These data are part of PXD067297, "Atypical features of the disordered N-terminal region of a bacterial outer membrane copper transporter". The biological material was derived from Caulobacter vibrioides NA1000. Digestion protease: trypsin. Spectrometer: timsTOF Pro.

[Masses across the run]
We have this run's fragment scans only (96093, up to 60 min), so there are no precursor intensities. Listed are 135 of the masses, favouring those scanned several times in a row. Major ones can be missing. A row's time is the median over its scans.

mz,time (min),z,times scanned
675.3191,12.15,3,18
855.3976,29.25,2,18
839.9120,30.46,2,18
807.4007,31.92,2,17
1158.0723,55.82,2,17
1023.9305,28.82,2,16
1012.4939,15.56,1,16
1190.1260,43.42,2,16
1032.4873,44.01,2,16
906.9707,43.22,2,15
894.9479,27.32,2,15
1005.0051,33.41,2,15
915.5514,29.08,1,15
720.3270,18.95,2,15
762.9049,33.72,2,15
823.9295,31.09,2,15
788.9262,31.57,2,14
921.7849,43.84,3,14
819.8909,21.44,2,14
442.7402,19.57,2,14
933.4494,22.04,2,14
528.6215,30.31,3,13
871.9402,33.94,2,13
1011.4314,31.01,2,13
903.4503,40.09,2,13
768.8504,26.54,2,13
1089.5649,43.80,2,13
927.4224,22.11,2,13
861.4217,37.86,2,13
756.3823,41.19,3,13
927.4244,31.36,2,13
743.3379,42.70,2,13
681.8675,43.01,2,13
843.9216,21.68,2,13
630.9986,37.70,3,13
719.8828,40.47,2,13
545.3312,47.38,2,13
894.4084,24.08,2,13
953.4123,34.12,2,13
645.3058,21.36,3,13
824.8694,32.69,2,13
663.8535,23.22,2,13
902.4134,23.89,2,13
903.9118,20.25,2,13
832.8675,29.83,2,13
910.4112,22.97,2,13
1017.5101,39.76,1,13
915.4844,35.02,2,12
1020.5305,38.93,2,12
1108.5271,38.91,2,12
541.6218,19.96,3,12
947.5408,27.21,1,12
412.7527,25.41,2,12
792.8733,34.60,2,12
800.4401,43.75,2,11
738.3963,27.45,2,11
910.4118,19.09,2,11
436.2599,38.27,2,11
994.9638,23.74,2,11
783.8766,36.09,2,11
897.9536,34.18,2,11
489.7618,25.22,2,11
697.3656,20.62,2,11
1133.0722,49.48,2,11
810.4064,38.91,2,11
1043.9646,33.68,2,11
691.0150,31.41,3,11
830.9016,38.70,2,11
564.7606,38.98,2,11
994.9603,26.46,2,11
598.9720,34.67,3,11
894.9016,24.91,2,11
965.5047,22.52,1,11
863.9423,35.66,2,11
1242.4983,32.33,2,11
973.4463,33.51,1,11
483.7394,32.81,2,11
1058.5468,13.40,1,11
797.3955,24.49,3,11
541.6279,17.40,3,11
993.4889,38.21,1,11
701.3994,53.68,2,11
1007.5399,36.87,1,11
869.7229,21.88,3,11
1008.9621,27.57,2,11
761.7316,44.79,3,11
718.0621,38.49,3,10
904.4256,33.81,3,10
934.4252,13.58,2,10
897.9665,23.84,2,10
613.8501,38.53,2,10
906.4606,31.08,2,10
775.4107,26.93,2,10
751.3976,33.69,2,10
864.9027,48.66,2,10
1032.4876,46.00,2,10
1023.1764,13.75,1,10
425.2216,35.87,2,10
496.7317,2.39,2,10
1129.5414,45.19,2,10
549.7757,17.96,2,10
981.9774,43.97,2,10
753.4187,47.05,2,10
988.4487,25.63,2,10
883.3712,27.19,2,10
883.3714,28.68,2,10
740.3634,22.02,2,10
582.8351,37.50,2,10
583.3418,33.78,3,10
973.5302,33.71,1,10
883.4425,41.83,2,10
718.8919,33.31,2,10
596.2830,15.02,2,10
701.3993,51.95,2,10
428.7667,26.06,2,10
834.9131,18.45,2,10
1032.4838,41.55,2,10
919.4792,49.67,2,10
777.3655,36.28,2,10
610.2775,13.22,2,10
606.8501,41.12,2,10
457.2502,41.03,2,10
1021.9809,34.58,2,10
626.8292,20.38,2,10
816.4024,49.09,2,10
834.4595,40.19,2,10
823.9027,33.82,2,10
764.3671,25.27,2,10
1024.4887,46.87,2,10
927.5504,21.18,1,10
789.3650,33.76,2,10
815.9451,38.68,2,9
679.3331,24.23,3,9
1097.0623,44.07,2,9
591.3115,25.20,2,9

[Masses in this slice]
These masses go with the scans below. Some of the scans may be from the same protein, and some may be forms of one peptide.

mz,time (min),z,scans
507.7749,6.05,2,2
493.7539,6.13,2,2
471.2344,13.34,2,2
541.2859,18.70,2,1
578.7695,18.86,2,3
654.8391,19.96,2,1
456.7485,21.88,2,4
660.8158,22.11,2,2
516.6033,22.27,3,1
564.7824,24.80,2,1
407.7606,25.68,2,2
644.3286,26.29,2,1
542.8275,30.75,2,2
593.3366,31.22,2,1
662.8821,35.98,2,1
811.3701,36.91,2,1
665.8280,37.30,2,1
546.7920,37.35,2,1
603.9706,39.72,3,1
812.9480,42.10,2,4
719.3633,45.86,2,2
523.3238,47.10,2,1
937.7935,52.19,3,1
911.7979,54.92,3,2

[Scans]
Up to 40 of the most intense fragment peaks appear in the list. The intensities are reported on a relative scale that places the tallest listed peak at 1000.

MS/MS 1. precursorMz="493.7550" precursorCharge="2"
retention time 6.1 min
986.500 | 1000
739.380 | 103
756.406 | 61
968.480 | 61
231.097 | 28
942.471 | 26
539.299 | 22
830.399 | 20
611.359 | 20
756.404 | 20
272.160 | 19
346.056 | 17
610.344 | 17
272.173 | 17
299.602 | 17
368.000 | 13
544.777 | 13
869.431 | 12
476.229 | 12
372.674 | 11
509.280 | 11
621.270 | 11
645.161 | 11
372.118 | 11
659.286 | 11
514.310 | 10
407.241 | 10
Rank 1: TEEAQRPR
Confidence: 90%
Alternatives: none close
Source protein: Phosphohydrolase, MutT/nudix family (CCNA_01623, A0A0H3C727)
Fragment assignments:
- 986.50: p
- 739.38: y6-NH3
- 756.41: y6
- 231.10: b2
- 539.30: y4-NH3
- 610.34: y5-NH3
- 272.17: y2

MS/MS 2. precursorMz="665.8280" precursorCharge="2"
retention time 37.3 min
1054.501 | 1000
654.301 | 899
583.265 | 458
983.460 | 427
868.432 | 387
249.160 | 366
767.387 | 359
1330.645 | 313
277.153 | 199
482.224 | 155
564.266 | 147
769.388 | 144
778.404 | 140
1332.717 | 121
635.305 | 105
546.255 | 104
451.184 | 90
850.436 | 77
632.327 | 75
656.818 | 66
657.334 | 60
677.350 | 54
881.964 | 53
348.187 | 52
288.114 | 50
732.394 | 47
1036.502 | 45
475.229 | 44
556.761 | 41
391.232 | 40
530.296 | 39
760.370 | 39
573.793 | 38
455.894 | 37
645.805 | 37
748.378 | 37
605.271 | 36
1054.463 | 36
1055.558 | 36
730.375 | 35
Rank 1: LYADTLATFC[+57.0215]R
Confidence: 99%
Alternatives: none close
Source protein: Phosphoribosylglycinamide formyltransferase (purN, A0A0H3C8S7)
Fragment assignments:
- 1054.50: y9
- 654.30: y5
- 583.27: y4
- 983.46: y8
- 868.43: y7
- 249.16: a2
- 767.39: y6
- 1330.65: p
- 277.15: b2
- 564.27: b5
- 546.26: b5-H2O
- 451.18: YADT internal
- 656.82: p-H2O 2+
- 677.35: b6
- 348.19: b3
- 748.38: b7
- 730.38: b7-H2O

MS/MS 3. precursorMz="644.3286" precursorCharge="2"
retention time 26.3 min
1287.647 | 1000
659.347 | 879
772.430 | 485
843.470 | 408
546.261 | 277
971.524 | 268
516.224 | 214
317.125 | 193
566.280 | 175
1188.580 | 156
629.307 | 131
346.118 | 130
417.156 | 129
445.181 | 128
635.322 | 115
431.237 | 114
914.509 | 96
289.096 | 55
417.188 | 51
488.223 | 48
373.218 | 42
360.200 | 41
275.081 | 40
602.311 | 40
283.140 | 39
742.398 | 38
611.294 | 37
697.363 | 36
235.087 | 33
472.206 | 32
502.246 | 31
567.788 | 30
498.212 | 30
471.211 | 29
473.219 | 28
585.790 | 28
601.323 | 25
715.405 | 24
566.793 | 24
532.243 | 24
Rank 1: VGC[+57.0215]GAAILDAQGR
Confidence: 99%
Alternatives: none close
Source protein: Phosphohydrolase, MutT/nudix family (CCNA_01623, A0A0H3C727)
Fragment assignments:
- 1287.65: p
- 659.35: y6
- 772.43: y7
- 843.47: y8
- 546.26: y5
- 971.52: y10
- 516.22: b6
- 317.13: b3
- 566.28: y11 2+
- 1188.58: y12
- 629.31: b7
- 346.12: GC[+57.0215]GA internal
- 445.18: b5
- 635.32: p-H2O 2+
- 431.24: y4
- 914.51: y9
- 289.10: C[+57.0215]GA internal
- 417.19: a5
- 360.20: y3
- 275.08: GC[+57.0215]G internal
- 742.40: b8
- 611.29: b7-H2O
- 498.21: b6-H2O
- 585.79: y12-H2O 2+

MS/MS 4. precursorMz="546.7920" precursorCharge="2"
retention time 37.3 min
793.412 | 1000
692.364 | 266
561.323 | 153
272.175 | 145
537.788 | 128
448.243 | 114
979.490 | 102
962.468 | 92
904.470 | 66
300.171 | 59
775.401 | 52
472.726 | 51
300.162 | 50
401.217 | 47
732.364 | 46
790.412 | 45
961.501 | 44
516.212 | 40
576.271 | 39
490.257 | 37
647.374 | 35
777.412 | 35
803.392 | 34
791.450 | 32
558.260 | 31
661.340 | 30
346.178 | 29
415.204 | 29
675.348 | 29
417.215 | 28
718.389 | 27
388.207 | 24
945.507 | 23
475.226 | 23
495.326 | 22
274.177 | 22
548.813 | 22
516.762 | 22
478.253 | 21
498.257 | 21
Rank 1: LWTMIETAK
Confidence: 99%
Alternatives: none close
Source protein: Citrate lyase beta chain/citryl-CoA lyase subunit (CCNA_03774, A0A0H3CCF9)
Fragment assignments:
- 793.41: y7
- 692.36: y6
- 561.32: y5
- 272.18: a2
- 537.79: p-H2O 2+
- 448.24: y4
- 979.49: y8
- 962.47: y8-NH3
- 300.17: b2
- 775.40: y7-H2O
- 401.22: b3
- 346.18: TMI internal
- 388.21: y7-H2O 2+

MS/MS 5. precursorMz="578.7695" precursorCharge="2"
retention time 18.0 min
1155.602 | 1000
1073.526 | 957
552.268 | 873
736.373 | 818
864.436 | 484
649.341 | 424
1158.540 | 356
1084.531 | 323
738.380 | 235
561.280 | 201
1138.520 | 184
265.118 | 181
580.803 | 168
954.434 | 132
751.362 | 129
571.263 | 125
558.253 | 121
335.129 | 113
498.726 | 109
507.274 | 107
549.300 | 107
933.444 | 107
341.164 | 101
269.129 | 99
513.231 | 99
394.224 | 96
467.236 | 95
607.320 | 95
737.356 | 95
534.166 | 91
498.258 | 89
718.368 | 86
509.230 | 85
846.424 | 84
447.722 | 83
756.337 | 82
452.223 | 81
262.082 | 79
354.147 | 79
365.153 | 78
Rank 1: YEQSAANFAR
Confidence: 90%
Alternatives: none close
Source protein: Glycosyltransferase hfsG (hfsG, A0A0H3C998)
Fragment assignments:
- 736.37: y7
- 864.44: y8
- 649.34: y6
- 561.28: y5-NH3
- 265.12: a2
- 507.27: y4
- 718.37: y7-H2O
- 846.42: y8-H2O

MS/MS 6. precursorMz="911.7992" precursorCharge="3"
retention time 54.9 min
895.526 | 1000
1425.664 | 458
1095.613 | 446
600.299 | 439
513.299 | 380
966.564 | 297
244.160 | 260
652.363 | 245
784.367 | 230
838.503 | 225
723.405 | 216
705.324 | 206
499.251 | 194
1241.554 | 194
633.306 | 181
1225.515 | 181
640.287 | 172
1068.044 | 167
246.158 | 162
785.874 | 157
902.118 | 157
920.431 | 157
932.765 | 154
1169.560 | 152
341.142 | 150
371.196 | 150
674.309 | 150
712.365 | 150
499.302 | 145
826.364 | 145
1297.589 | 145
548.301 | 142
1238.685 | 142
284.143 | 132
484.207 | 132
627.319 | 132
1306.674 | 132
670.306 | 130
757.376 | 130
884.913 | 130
Rank 1: VNGLDTPWGADDLAAAAEAGPDAVLVPK
Confidence: 90%
Alternatives: none close
Source protein: Citrate lyase beta chain/citryl-CoA lyase subunit (CCNA_03774, A0A0H3CCF9)
Fragment assignments:
- 895.53: y9
- 1425.66: b14
- 1095.61: y11
- 600.30: b6
- 966.56: y10
- 838.50: y8
- 499.25: b5
- 1241.55: b12
- 548.30: y11 2+

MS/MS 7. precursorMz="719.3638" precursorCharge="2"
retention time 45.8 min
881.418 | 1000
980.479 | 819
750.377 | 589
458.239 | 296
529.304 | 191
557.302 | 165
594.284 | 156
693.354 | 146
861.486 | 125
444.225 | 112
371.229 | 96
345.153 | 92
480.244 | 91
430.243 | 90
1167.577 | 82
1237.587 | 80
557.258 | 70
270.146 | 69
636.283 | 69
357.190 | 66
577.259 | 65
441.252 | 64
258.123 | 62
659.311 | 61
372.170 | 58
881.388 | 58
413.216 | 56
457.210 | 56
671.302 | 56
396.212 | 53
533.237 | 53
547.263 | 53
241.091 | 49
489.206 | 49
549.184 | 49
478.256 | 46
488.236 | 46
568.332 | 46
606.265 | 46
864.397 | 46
Rank 1: LSAWVMGVNDFAK
Confidence: 99%
Alternatives: none close
Source protein: Citrate lyase beta chain/citryl-CoA lyase subunit (CCNA_03774, A0A0H3CCF9)
Fragment assignments:
- 881.42: y8
- 980.48: y9
- 750.38: y7
- 458.24: b4
- 557.30: b5
- 594.28: y5
- 693.35: y6
- 444.23: SAWV internal
- 345.15: SAW internal
- 480.24: y4
- 430.24: a4
- 1237.59: y11
- 357.19: AWV internal
- 577.26: y5-NH3
- 258.12: AW internal
- 864.40: y8-NH3

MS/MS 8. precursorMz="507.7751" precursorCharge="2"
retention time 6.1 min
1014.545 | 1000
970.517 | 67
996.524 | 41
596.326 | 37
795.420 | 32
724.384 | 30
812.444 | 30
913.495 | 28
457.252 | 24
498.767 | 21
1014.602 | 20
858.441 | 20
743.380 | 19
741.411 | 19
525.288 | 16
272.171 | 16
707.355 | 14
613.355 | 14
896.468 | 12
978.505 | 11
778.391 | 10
Rank 1: TTAQANRPR
Confidence: 99%
Alternatives: none close
Source protein: Citrate lyase beta chain/citryl-CoA lyase subunit (CCNA_03774, A0A0H3CCF9)
Fragment assignments:
- 1014.55: p
- 596.33: y5-NH3
- 795.42: y7-NH3
- 724.38: y6-NH3
- 812.44: y7
- 913.50: y8
- 457.25: y8 2+
- 498.77: p-H2O 2+
- 743.38: b7
- 741.41: y6
- 525.29: y4-NH3
- 272.17: y2
- 613.36: y5
- 896.47: y8-NH3

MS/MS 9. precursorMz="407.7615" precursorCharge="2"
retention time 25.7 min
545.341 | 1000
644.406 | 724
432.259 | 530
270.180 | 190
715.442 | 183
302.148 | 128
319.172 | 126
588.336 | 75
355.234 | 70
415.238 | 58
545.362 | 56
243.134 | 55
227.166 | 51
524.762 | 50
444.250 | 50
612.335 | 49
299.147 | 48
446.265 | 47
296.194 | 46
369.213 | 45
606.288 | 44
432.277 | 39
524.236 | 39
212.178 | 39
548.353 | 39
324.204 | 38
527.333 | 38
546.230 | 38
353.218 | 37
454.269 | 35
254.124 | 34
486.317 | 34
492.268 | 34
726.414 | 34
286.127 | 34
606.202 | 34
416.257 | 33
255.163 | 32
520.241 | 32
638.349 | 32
Rank 1: VAVLISGR
Confidence: 99%
Alternatives: none close
Source protein: Phosphoribosylglycinamide formyltransferase (purN, A0A0H3C8S7)
Fragment assignments:
- 545.34: y5
- 644.41: y6
- 432.26: y4
- 270.18: b3
- 715.44: y7
- 302.15: y3-NH3
- 319.17: y3
- 527.33: y5-H2O

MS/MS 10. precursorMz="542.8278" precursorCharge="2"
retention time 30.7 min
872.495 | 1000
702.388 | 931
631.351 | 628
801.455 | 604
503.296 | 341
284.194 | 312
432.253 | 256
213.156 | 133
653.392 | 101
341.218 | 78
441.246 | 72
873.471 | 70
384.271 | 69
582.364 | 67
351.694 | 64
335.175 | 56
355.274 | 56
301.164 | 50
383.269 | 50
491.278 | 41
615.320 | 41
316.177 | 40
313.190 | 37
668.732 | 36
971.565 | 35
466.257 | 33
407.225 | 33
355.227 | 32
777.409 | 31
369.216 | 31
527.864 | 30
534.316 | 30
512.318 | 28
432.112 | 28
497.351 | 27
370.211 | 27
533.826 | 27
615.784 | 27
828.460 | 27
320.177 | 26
Rank 1: LVAVAQAISGR
Confidence: 99%
Alternatives: none close
Source protein: Citrate lyase beta chain/citryl-CoA lyase subunit (CCNA_03774, A0A0H3CCF9)
Fragment assignments:
- 872.50: y9
- 702.39: y7
- 631.35: y6
- 801.46: y8
- 503.30: y5
- 284.19: b3
- 432.25: y4
- 213.16: b2
- 653.39: b7
- 341.22: VAVA internal
- 582.36: b6
- 351.69: y7 2+
- 301.16: y3-H2O
- 383.27: b4
- 316.18: y6 2+
- 971.57: y10
- 534.32: p-NH3 2+
- 533.83: p-H2O 2+

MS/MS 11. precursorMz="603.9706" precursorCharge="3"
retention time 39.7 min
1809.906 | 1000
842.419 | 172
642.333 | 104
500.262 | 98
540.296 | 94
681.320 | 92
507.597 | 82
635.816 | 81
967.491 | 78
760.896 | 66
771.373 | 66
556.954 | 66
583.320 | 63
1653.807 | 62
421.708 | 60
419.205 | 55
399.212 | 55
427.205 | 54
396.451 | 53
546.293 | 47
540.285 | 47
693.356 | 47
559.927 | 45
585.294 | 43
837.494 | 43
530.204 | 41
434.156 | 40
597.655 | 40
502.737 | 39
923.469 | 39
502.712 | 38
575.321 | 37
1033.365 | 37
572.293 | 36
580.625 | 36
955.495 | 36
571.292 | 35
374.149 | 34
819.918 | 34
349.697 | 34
Rank 1: AAFHLWEIAEAAHSTR
Confidence: 99%
Alternatives: none close
Source protein: Citrate lyase beta chain/citryl-CoA lyase subunit (CCNA_03774, A0A0H3CCF9)
Fragment assignments:
- 1809.91: p
- 842.42: y8
- 642.33: y6
- 500.26: y4
- 540.30: b5
- 635.82: y11 2+
- 760.90: y13 2+
- 771.37: y7
- 421.71: y8 2+
- 419.21: b7-H2O 2+
- 399.21: a4
- 427.21: b4
- 955.50: y9
- 571.29: y5

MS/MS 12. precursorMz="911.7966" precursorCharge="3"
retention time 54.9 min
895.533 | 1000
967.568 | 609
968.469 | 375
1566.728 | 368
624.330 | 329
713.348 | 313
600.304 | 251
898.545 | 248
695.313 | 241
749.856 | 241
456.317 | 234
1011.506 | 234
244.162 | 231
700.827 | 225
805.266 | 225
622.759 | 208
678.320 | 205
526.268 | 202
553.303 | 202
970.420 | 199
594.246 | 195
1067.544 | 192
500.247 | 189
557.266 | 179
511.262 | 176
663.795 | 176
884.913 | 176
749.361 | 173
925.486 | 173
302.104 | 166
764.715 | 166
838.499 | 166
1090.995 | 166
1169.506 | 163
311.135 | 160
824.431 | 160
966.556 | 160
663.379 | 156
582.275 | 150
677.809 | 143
The same precursor as scan 6 and at about the same time. Shared peaks include that scan's b6, y8, y9 and y10.
Rank 1: VNGLDTPWGADDLAAAAEAGPDAVLVPK
Confidence: 90%
Alternatives: none close
Source protein: Citrate lyase beta chain/citryl-CoA lyase subunit (CCNA_03774, A0A0H3CCF9)
Fragment assignments:
- 895.53: y9
- 600.30: b6
- 456.32: y4
- 1011.51: b10
- 244.16: y2
- 1067.54: y22 2+
- 838.50: y8
- 966.56: y10

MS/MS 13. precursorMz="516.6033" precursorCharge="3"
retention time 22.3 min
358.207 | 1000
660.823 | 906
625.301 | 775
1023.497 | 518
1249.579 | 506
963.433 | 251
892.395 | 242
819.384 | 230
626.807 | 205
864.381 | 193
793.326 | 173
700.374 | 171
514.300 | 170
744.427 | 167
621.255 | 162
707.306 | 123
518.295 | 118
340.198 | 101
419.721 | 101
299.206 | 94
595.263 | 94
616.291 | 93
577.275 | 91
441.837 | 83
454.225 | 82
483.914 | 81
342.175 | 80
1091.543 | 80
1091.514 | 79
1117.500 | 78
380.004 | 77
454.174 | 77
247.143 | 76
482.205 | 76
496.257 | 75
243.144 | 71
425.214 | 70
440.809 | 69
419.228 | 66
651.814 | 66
Rank 1: VKAPEADHWGVPGGK
Confidence: 99%
Alternatives: none close
Source protein: Phosphohydrolase, MutT/nudix family (CCNA_01623, A0A0H3C727)
Fragment assignments:
- 358.21: y4
- 660.82: y13 2+
- 625.30: y12 2+
- 1023.50: y10
- 1249.58: y12
- 700.37: y7
- 514.30: y6
- 340.20: y4-H2O
- 299.21: b3
- 616.29: y12-H2O 2+
- 342.18: y7-NH3 2+
- 1091.51: b10
- 243.14: y3-H2O
- 419.23: y8 2+
- 651.81: y13-H2O 2+

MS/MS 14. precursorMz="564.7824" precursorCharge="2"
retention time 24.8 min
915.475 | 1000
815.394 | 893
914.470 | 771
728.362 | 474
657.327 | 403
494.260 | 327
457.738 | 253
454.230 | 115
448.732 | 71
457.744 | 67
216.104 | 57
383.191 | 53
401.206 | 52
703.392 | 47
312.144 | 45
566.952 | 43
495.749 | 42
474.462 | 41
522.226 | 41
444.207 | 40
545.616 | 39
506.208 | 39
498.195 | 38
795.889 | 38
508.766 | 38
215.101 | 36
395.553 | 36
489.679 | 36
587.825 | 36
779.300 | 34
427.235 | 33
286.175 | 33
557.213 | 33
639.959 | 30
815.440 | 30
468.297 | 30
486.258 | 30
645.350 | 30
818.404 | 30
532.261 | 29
Rank 1: DVVSAYPSYK
Confidence: 99%
Alternatives: none close
Source protein: Glycosyltransferase hfsG (hfsG, A0A0H3C998)
Fragment assignments:
- 815.39: y7
- 914.47: y8
- 728.36: y6
- 657.33: y5
- 494.26: y4
- 457.74: y8 2+
- 454.23: b5-H2O
- 448.73: y8-H2O 2+
- 383.19: b4-H2O
- 401.21: b4
- 215.10: b2
- 286.18: a3

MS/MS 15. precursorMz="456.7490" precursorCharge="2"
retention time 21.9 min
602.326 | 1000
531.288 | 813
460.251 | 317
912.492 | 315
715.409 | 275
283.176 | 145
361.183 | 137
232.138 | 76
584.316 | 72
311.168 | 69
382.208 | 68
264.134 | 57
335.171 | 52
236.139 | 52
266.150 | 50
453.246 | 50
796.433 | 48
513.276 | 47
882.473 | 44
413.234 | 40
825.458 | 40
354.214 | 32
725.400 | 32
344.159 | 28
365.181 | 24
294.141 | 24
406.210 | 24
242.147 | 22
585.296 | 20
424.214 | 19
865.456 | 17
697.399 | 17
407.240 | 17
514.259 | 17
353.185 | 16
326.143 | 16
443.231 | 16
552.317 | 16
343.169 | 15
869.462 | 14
Rank 1: NAPVNELR
Confidence: 50%
Alternatives: none close
Source protein: Glycosyltransferase hfsG (hfsG, A0A0H3C998), if the peptide is right
Fragment assignments:
- 531.29: y4
- 912.49: p
- 382.21: b4
- 266.15: y4 2+
- 513.28: y4-H2O
- 354.21: a4
- 365.18: b4-NH3
- 514.26: y4-NH3

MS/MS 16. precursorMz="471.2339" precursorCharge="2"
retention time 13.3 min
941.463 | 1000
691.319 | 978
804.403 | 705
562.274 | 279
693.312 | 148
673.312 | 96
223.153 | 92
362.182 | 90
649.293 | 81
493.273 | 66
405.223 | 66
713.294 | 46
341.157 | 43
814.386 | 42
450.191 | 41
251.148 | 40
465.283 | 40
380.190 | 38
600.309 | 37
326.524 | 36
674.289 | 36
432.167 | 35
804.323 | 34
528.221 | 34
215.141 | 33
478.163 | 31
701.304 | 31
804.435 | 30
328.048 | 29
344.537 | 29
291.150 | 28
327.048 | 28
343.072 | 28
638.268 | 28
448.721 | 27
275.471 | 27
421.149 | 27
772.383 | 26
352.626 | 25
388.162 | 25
Rank 1: HLEIC[+57.0215]NR
Confidence: 99%
Alternatives: none close
Source protein: Citrate lyase beta chain/citryl-CoA lyase subunit (CCNA_03774, A0A0H3CCF9)
Fragment assignments:
- 941.46: p
- 691.32: y5
- 804.40: y6
- 562.27: y4
- 673.31: y5-H2O
- 223.15: a2
- 362.18: b3-H2O
- 493.27: b4
- 251.15: b2
- 380.19: b3
- 674.29: y5-NH3
- 432.17: y3-NH3
- 388.16: IC[+57.0215]N internal

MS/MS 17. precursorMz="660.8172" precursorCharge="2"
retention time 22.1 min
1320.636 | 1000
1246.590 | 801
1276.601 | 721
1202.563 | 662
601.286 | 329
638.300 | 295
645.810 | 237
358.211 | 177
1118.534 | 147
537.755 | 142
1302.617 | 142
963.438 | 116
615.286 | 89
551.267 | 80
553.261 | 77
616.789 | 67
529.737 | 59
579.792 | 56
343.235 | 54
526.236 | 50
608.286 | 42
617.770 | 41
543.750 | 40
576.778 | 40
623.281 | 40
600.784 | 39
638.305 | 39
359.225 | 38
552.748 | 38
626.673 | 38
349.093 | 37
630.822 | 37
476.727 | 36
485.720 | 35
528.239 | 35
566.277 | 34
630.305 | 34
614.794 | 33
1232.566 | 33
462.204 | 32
Rank 1: APEADHWGVPGGK
Confidence: 90%
Alternatives: none close
Source protein: Phosphohydrolase, MutT/nudix family (CCNA_01623, A0A0H3C727)
Fragment assignments:
- 1320.64: p
- 358.21: y4
- 963.44: b9
- 616.79: y12-NH3 2+
- 576.78: y11 2+
- 476.73: y9 2+
- 1232.57: y12-NH3

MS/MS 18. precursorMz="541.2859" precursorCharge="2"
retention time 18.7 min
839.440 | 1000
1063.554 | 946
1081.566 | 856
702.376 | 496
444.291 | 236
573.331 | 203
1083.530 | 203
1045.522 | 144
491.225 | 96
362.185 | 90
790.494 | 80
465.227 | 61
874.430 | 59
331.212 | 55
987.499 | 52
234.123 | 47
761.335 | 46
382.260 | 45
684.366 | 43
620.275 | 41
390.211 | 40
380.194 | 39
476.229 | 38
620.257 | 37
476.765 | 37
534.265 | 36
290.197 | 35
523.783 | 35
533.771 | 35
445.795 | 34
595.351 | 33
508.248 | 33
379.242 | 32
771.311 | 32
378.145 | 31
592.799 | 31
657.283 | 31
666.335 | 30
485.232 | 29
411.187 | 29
Rank 1: EIHEELGVR
Confidence: 99%
Alternatives: none close
Source protein: Phosphohydrolase, MutT/nudix family (CCNA_01623, A0A0H3C727)
Fragment assignments:
- 839.44: y7
- 1081.57: p
- 702.38: y6
- 444.29: y4
- 573.33: y5
- 491.23: b4-H2O
- 362.19: b3-H2O
- 331.21: y3
- 684.37: y6-H2O
- 620.28: b5-H2O
- 380.19: b3
- 476.77: y8 2+

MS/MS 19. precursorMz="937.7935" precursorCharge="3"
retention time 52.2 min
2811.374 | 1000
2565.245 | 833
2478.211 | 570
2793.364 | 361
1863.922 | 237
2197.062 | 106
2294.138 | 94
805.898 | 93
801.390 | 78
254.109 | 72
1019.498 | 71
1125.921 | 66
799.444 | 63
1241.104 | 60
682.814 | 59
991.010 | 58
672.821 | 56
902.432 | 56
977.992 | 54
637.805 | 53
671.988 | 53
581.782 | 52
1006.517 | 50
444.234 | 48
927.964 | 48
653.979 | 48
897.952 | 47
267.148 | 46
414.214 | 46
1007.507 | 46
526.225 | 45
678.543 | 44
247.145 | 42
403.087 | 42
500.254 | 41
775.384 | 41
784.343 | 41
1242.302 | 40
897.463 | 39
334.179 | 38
Rank 1: VFSPSPEDVAWSHAVIAAFNAPENAGK
Confidence: 60%
Alternatives: none close
Source protein: Citrate lyase beta chain/citryl-CoA lyase subunit (CCNA_03774, A0A0H3CCF9), if the peptide is right
Fragment assignments:
- 2811.37: p
- 2565.25: y25
- 2478.21: y24
- 2197.06: b21
- 2294.14: b22
- 1006.52: b19 2+
- 247.15: b2
- 500.25: b5-H2O
- 897.46: b17 2+
- 334.18: b3

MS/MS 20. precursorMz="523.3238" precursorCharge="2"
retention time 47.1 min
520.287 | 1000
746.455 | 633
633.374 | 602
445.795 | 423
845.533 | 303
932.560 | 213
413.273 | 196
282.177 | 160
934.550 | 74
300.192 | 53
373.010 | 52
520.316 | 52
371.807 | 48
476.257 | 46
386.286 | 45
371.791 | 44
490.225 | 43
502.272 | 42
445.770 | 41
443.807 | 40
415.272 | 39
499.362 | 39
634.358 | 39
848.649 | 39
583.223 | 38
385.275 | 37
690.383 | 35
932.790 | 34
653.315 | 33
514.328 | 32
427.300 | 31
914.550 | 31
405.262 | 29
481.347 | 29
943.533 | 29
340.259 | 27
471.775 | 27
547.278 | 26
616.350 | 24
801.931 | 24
Rank 1: LSVLIPTFR
Confidence: 99%
Alternatives: none close
Source protein: Glycosyltransferase hfsG (hfsG, A0A0H3C998)
Fragment assignments:
- 520.29: y4
- 746.46: y6
- 633.37: y5
- 845.53: y7
- 932.56: y8
- 413.27: b4
- 282.18: b3-H2O
- 300.19: b3
- 502.27: y4-H2O
- 514.33: p-H2O 2+
- 914.55: y8-H2O
- 616.35: y5-NH3

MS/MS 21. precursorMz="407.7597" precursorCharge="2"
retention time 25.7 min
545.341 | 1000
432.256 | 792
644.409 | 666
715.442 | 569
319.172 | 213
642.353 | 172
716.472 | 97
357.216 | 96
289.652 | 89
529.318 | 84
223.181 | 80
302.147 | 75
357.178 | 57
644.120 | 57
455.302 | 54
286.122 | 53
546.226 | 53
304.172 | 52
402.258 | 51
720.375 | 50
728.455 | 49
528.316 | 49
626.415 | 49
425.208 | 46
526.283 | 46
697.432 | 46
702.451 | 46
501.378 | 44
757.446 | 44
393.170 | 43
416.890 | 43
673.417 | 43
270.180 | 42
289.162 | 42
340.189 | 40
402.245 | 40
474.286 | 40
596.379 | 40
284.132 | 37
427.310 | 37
Same precursor as scan 9 and at about the same time. The peaks in common include that scan's b3, y3, y4, y5, y6 and y7.
Rank 1: VAVLISGR
Confidence: 99%
Alternatives: none close
Source protein: Phosphoribosylglycinamide formyltransferase (purN, A0A0H3C8S7)
Fragment assignments:
- 545.34: y5
- 432.26: y4
- 644.41: y6
- 715.44: y7
- 319.17: y3
- 302.15: y3-NH3
- 528.32: y5-NH3
- 697.43: y7-H2O
- 270.18: b3

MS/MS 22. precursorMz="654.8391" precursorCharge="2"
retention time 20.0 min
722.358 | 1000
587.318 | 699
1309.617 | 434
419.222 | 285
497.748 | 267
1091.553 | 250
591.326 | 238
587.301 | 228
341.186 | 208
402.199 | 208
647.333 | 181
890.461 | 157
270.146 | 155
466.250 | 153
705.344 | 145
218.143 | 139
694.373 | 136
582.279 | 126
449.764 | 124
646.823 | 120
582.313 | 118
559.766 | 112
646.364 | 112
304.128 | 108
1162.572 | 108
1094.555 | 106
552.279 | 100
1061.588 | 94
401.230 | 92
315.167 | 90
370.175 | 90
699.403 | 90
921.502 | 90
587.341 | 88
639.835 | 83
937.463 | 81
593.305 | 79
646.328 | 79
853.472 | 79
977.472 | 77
Rank 1: RSALYMPASNAK
Confidence: 99%
Alternatives: none close
Source protein: Citrate lyase beta chain/citryl-CoA lyase subunit (CCNA_03774, A0A0H3CCF9)
Fragment assignments:
- 722.36: b6
- 587.32: y6
- 419.22: y4
- 497.75: y9 2+
- 591.33: b5
- 402.20: y4-NH3
- 890.46: b8
- 705.34: b6-NH3
- 694.37: a6
- 1162.57: b11
- 315.17: y3-NH3
- 646.33: p-NH3 2+
- 977.47: b9

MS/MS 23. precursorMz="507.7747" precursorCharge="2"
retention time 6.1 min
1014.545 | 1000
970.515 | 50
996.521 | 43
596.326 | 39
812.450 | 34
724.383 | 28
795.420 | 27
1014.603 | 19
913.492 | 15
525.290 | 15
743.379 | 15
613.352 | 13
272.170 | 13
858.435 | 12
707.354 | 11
The same precursor as scan 8 and at about the same time. The peaks in common include that scan's b7, y2, y5, y7 and y8.
Rank 1: TTAQANRPR
Confidence: 90%
Alternatives: none close
Source protein: Citrate lyase beta chain/citryl-CoA lyase subunit (CCNA_03774, A0A0H3CCF9)
Fragment assignments:
- 1014.55: p
- 596.33: y5-NH3
- 812.45: y7
- 724.38: y6-NH3
- 795.42: y7-NH3
- 913.49: y8
- 525.29: y4-NH3
- 743.38: b7
- 613.35: y5
- 272.17: y2

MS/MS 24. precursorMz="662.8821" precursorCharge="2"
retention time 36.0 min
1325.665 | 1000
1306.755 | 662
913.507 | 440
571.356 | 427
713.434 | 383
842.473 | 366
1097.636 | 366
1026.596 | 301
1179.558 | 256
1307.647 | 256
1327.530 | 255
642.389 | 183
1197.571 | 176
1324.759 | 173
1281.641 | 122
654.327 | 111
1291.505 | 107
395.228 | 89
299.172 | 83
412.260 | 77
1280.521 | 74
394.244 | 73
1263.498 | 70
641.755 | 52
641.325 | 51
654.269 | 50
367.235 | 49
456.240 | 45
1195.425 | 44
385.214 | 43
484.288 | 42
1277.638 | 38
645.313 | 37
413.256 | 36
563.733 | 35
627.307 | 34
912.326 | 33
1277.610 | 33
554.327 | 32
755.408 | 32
Rank 1: QVALAEAAPVSLR
Confidence: 99%
Alternatives: none close
Source protein: Glycosyltransferase hfsG (hfsG, A0A0H3C998)
Fragment assignments:
- 913.51: y9
- 571.36: y5
- 713.43: y7
- 842.47: y8
- 1097.64: y11
- 1026.60: y10
- 642.39: y6
- 1324.76: p
- 395.23: b4-NH3
- 299.17: b3
- 412.26: b4
- 394.24: b4-H2O
- 554.33: y5-NH3

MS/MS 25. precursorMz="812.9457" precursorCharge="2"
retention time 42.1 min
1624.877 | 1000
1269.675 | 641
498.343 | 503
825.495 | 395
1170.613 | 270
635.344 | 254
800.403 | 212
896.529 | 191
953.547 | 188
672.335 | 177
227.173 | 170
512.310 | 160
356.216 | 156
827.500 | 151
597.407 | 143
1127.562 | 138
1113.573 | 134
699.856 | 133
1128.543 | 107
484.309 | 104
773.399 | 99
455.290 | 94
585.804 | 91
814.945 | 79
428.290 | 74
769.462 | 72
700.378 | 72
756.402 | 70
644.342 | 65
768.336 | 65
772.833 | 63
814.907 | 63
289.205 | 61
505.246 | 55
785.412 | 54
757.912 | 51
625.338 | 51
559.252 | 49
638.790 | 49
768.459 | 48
Rank 1: ILEVGC[+57.0215]GAGGNVPLLR
Confidence: 99%
Alternatives: none close
Source protein: Methyltransferase (CCNA_02985, A0A0H3CAG4)
Fragment assignments:
- 1624.88: p
- 1269.68: y13
- 498.34: y4
- 825.50: y8
- 1170.61: y12
- 635.34: y13 2+
- 800.40: b8
- 896.53: y9
- 953.55: y10
- 672.34: b6
- 227.17: b2
- 512.31: b5
- 356.22: b3
- 597.41: y5
- 1127.56: b12
- 1113.57: y11
- 699.86: y14 2+
- 484.31: a5
- 455.29: b4
- 585.80: y12 2+
- 756.40: y15 2+
- 644.34: a6
- 768.46: y7

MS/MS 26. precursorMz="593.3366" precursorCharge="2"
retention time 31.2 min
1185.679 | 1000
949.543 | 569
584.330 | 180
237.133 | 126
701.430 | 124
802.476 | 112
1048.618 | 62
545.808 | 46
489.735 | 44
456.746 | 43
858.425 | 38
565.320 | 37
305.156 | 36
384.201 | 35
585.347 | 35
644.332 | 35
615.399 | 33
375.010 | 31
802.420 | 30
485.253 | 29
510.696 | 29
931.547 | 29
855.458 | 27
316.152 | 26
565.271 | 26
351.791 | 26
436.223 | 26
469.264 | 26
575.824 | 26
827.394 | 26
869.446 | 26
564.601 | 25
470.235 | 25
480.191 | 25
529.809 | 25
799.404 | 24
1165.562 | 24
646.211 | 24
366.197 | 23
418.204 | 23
Rank 1: HVFTSNLLVR
Confidence: 90%
Alternatives: none close
Source protein: Glycosyltransferase hfsG (hfsG, A0A0H3C998)
Fragment assignments:
- 949.54: y8
- 584.33: p-H2O 2+
- 237.13: b2
- 701.43: y6
- 802.48: y7
- 1048.62: y9
- 456.75: b8 2+
- 384.20: b3
- 485.25: b4
- 931.55: y8-H2O
- 799.40: b7
- 366.20: b3-H2O

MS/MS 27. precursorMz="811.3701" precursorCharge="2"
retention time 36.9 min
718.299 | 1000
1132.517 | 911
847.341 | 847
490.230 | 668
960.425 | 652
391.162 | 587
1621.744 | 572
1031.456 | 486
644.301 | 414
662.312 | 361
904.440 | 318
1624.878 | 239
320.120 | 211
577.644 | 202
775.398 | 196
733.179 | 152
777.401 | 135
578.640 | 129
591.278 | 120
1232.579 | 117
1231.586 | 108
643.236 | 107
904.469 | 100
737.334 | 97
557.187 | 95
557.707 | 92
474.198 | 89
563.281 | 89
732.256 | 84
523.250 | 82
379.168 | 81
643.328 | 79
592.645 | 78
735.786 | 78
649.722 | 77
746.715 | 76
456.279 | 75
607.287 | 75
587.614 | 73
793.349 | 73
Rank 1: DFGAVTALEPDDESR
Confidence: 99%
Alternatives: none close
Source protein: Methyltransferase (CCNA_02985, A0A0H3CAG4)
Fragment assignments:
- 718.30: y6
- 1132.52: y10
- 847.34: y7
- 490.23: b5
- 960.43: y8
- 391.16: b4
- 1031.46: y9
- 644.30: b7-H2O
- 662.31: b7
- 904.44: b9
- 320.12: b3
- 775.40: b8
- 591.28: b6
- 1232.58: y11 M+1
- 1231.59: y11
- 563.28: a6
- 607.29: y11-H2O 2+

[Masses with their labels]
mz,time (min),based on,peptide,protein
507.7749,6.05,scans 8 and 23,TTAQANRPR,Citrate lyase beta chain/citryl-CoA lyase subunit (A0A0H3CCF9)
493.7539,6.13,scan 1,TEEAQRPR,"Phosphohydrolase, MutT/nudix family (A0A0H3C727)"
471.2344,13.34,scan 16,HLEIC[+57.0215]NR,Citrate lyase beta chain/citryl-CoA lyase subunit (A0A0H3CCF9)
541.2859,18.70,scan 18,EIHEELGVR,"Phosphohydrolase, MutT/nudix family (A0A0H3C727)"
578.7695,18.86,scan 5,YEQSAANFAR,hfsG
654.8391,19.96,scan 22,RSALYMPASNAK,Citrate lyase beta chain/citryl-CoA lyase subunit (A0A0H3CCF9)
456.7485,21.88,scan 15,NAPVNELR (uncertain),"hfsG, if the peptide is right"
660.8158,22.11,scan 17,APEADHWGVPGGK,"Phosphohydrolase, MutT/nudix family (A0A0H3C727)"
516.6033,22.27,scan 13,VKAPEADHWGVPGGK,"Phosphohydrolase, MutT/nudix family (A0A0H3C727)"
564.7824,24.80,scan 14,DVVSAYPSYK,hfsG
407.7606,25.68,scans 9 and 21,VAVLISGR,purN
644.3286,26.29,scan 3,VGC[+57.0215]GAAILDAQGR,"Phosphohydrolase, MutT/nudix family (A0A0H3C727)"
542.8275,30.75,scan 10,LVAVAQAISGR,Citrate lyase beta chain/citryl-CoA lyase subunit (A0A0H3CCF9)
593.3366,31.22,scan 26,HVFTSNLLVR,hfsG
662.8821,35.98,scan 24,QVALAEAAPVSLR,hfsG
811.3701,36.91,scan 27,DFGAVTALEPDDESR,Methyltransferase (A0A0H3CAG4)
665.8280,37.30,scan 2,LYADTLATFC[+57.0215]R,purN
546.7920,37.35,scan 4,LWTMIETAK,Citrate lyase beta chain/citryl-CoA lyase subunit (A0A0H3CCF9)
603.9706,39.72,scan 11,AAFHLWEIAEAAHSTR,Citrate lyase beta chain/citryl-CoA lyase subunit (A0A0H3CCF9)
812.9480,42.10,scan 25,ILEVGC[+57.0215]GAGGNVPLLR,Methyltransferase (A0A0H3CAG4)
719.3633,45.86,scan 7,LSAWVMGVNDFAK,Citrate lyase beta chain/citryl-CoA lyase subunit (A0A0H3CCF9)
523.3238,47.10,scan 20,LSVLIPTFR,hfsG
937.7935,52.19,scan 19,VFSPSPEDVAWSHAVIAAFNAPENAGK (uncertain),"Citrate lyase beta chain/citryl-CoA lyase subunit (A0A0H3CCF9), if the peptide is right"
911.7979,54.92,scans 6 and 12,VNGLDTPWGADDLAAAAEAGPDAVLVPK,Citrate lyase beta chain/citryl-CoA lyase subunit (A0A0H3CCF9)

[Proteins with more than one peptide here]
- Scans 1, 3, 13, 17 and 18: 5 peptides of Phosphohydrolase, MutT/nudix family (CCNA_01623, A0A0H3C727). These scans cover residues 2-22, 29-43 and 57-65 of its 139 residues.
- Scans 2, 9 and 21: 2 peptides of Phosphoribosylglycinamide formyltransferase (purN, A0A0H3C8S7). These scans cover residues 7-14 and 181-191 of its 193 residues.
- Scans 4, 6, 7, 8, 10, 11, 12, 16, 22 and 23: 8 peptides of Citrate lyase beta chain/citryl-CoA lyase subunit (CCNA_03774, A0A0H3CCF9). These scans cover residues 2-22, 73-100, 123-160, 227-233 and 281-291 of its 295 residues. Scan 19 may belong here too.
- Scans 5, 14, 20, 24 and 26: 5 peptides of Glycosyltransferase hfsG (hfsG, A0A0H3C998). These scans cover residues 22-30, 172-181, 236-245, 252-261 and 281-293 of its 309 residues. Scan 15 may belong here too.
- Scans 25 and 27: 2 peptides of Methyltransferase (CCNA_02985, A0A0H3CAG4). These scans cover residues 41-71 of its 241 residues.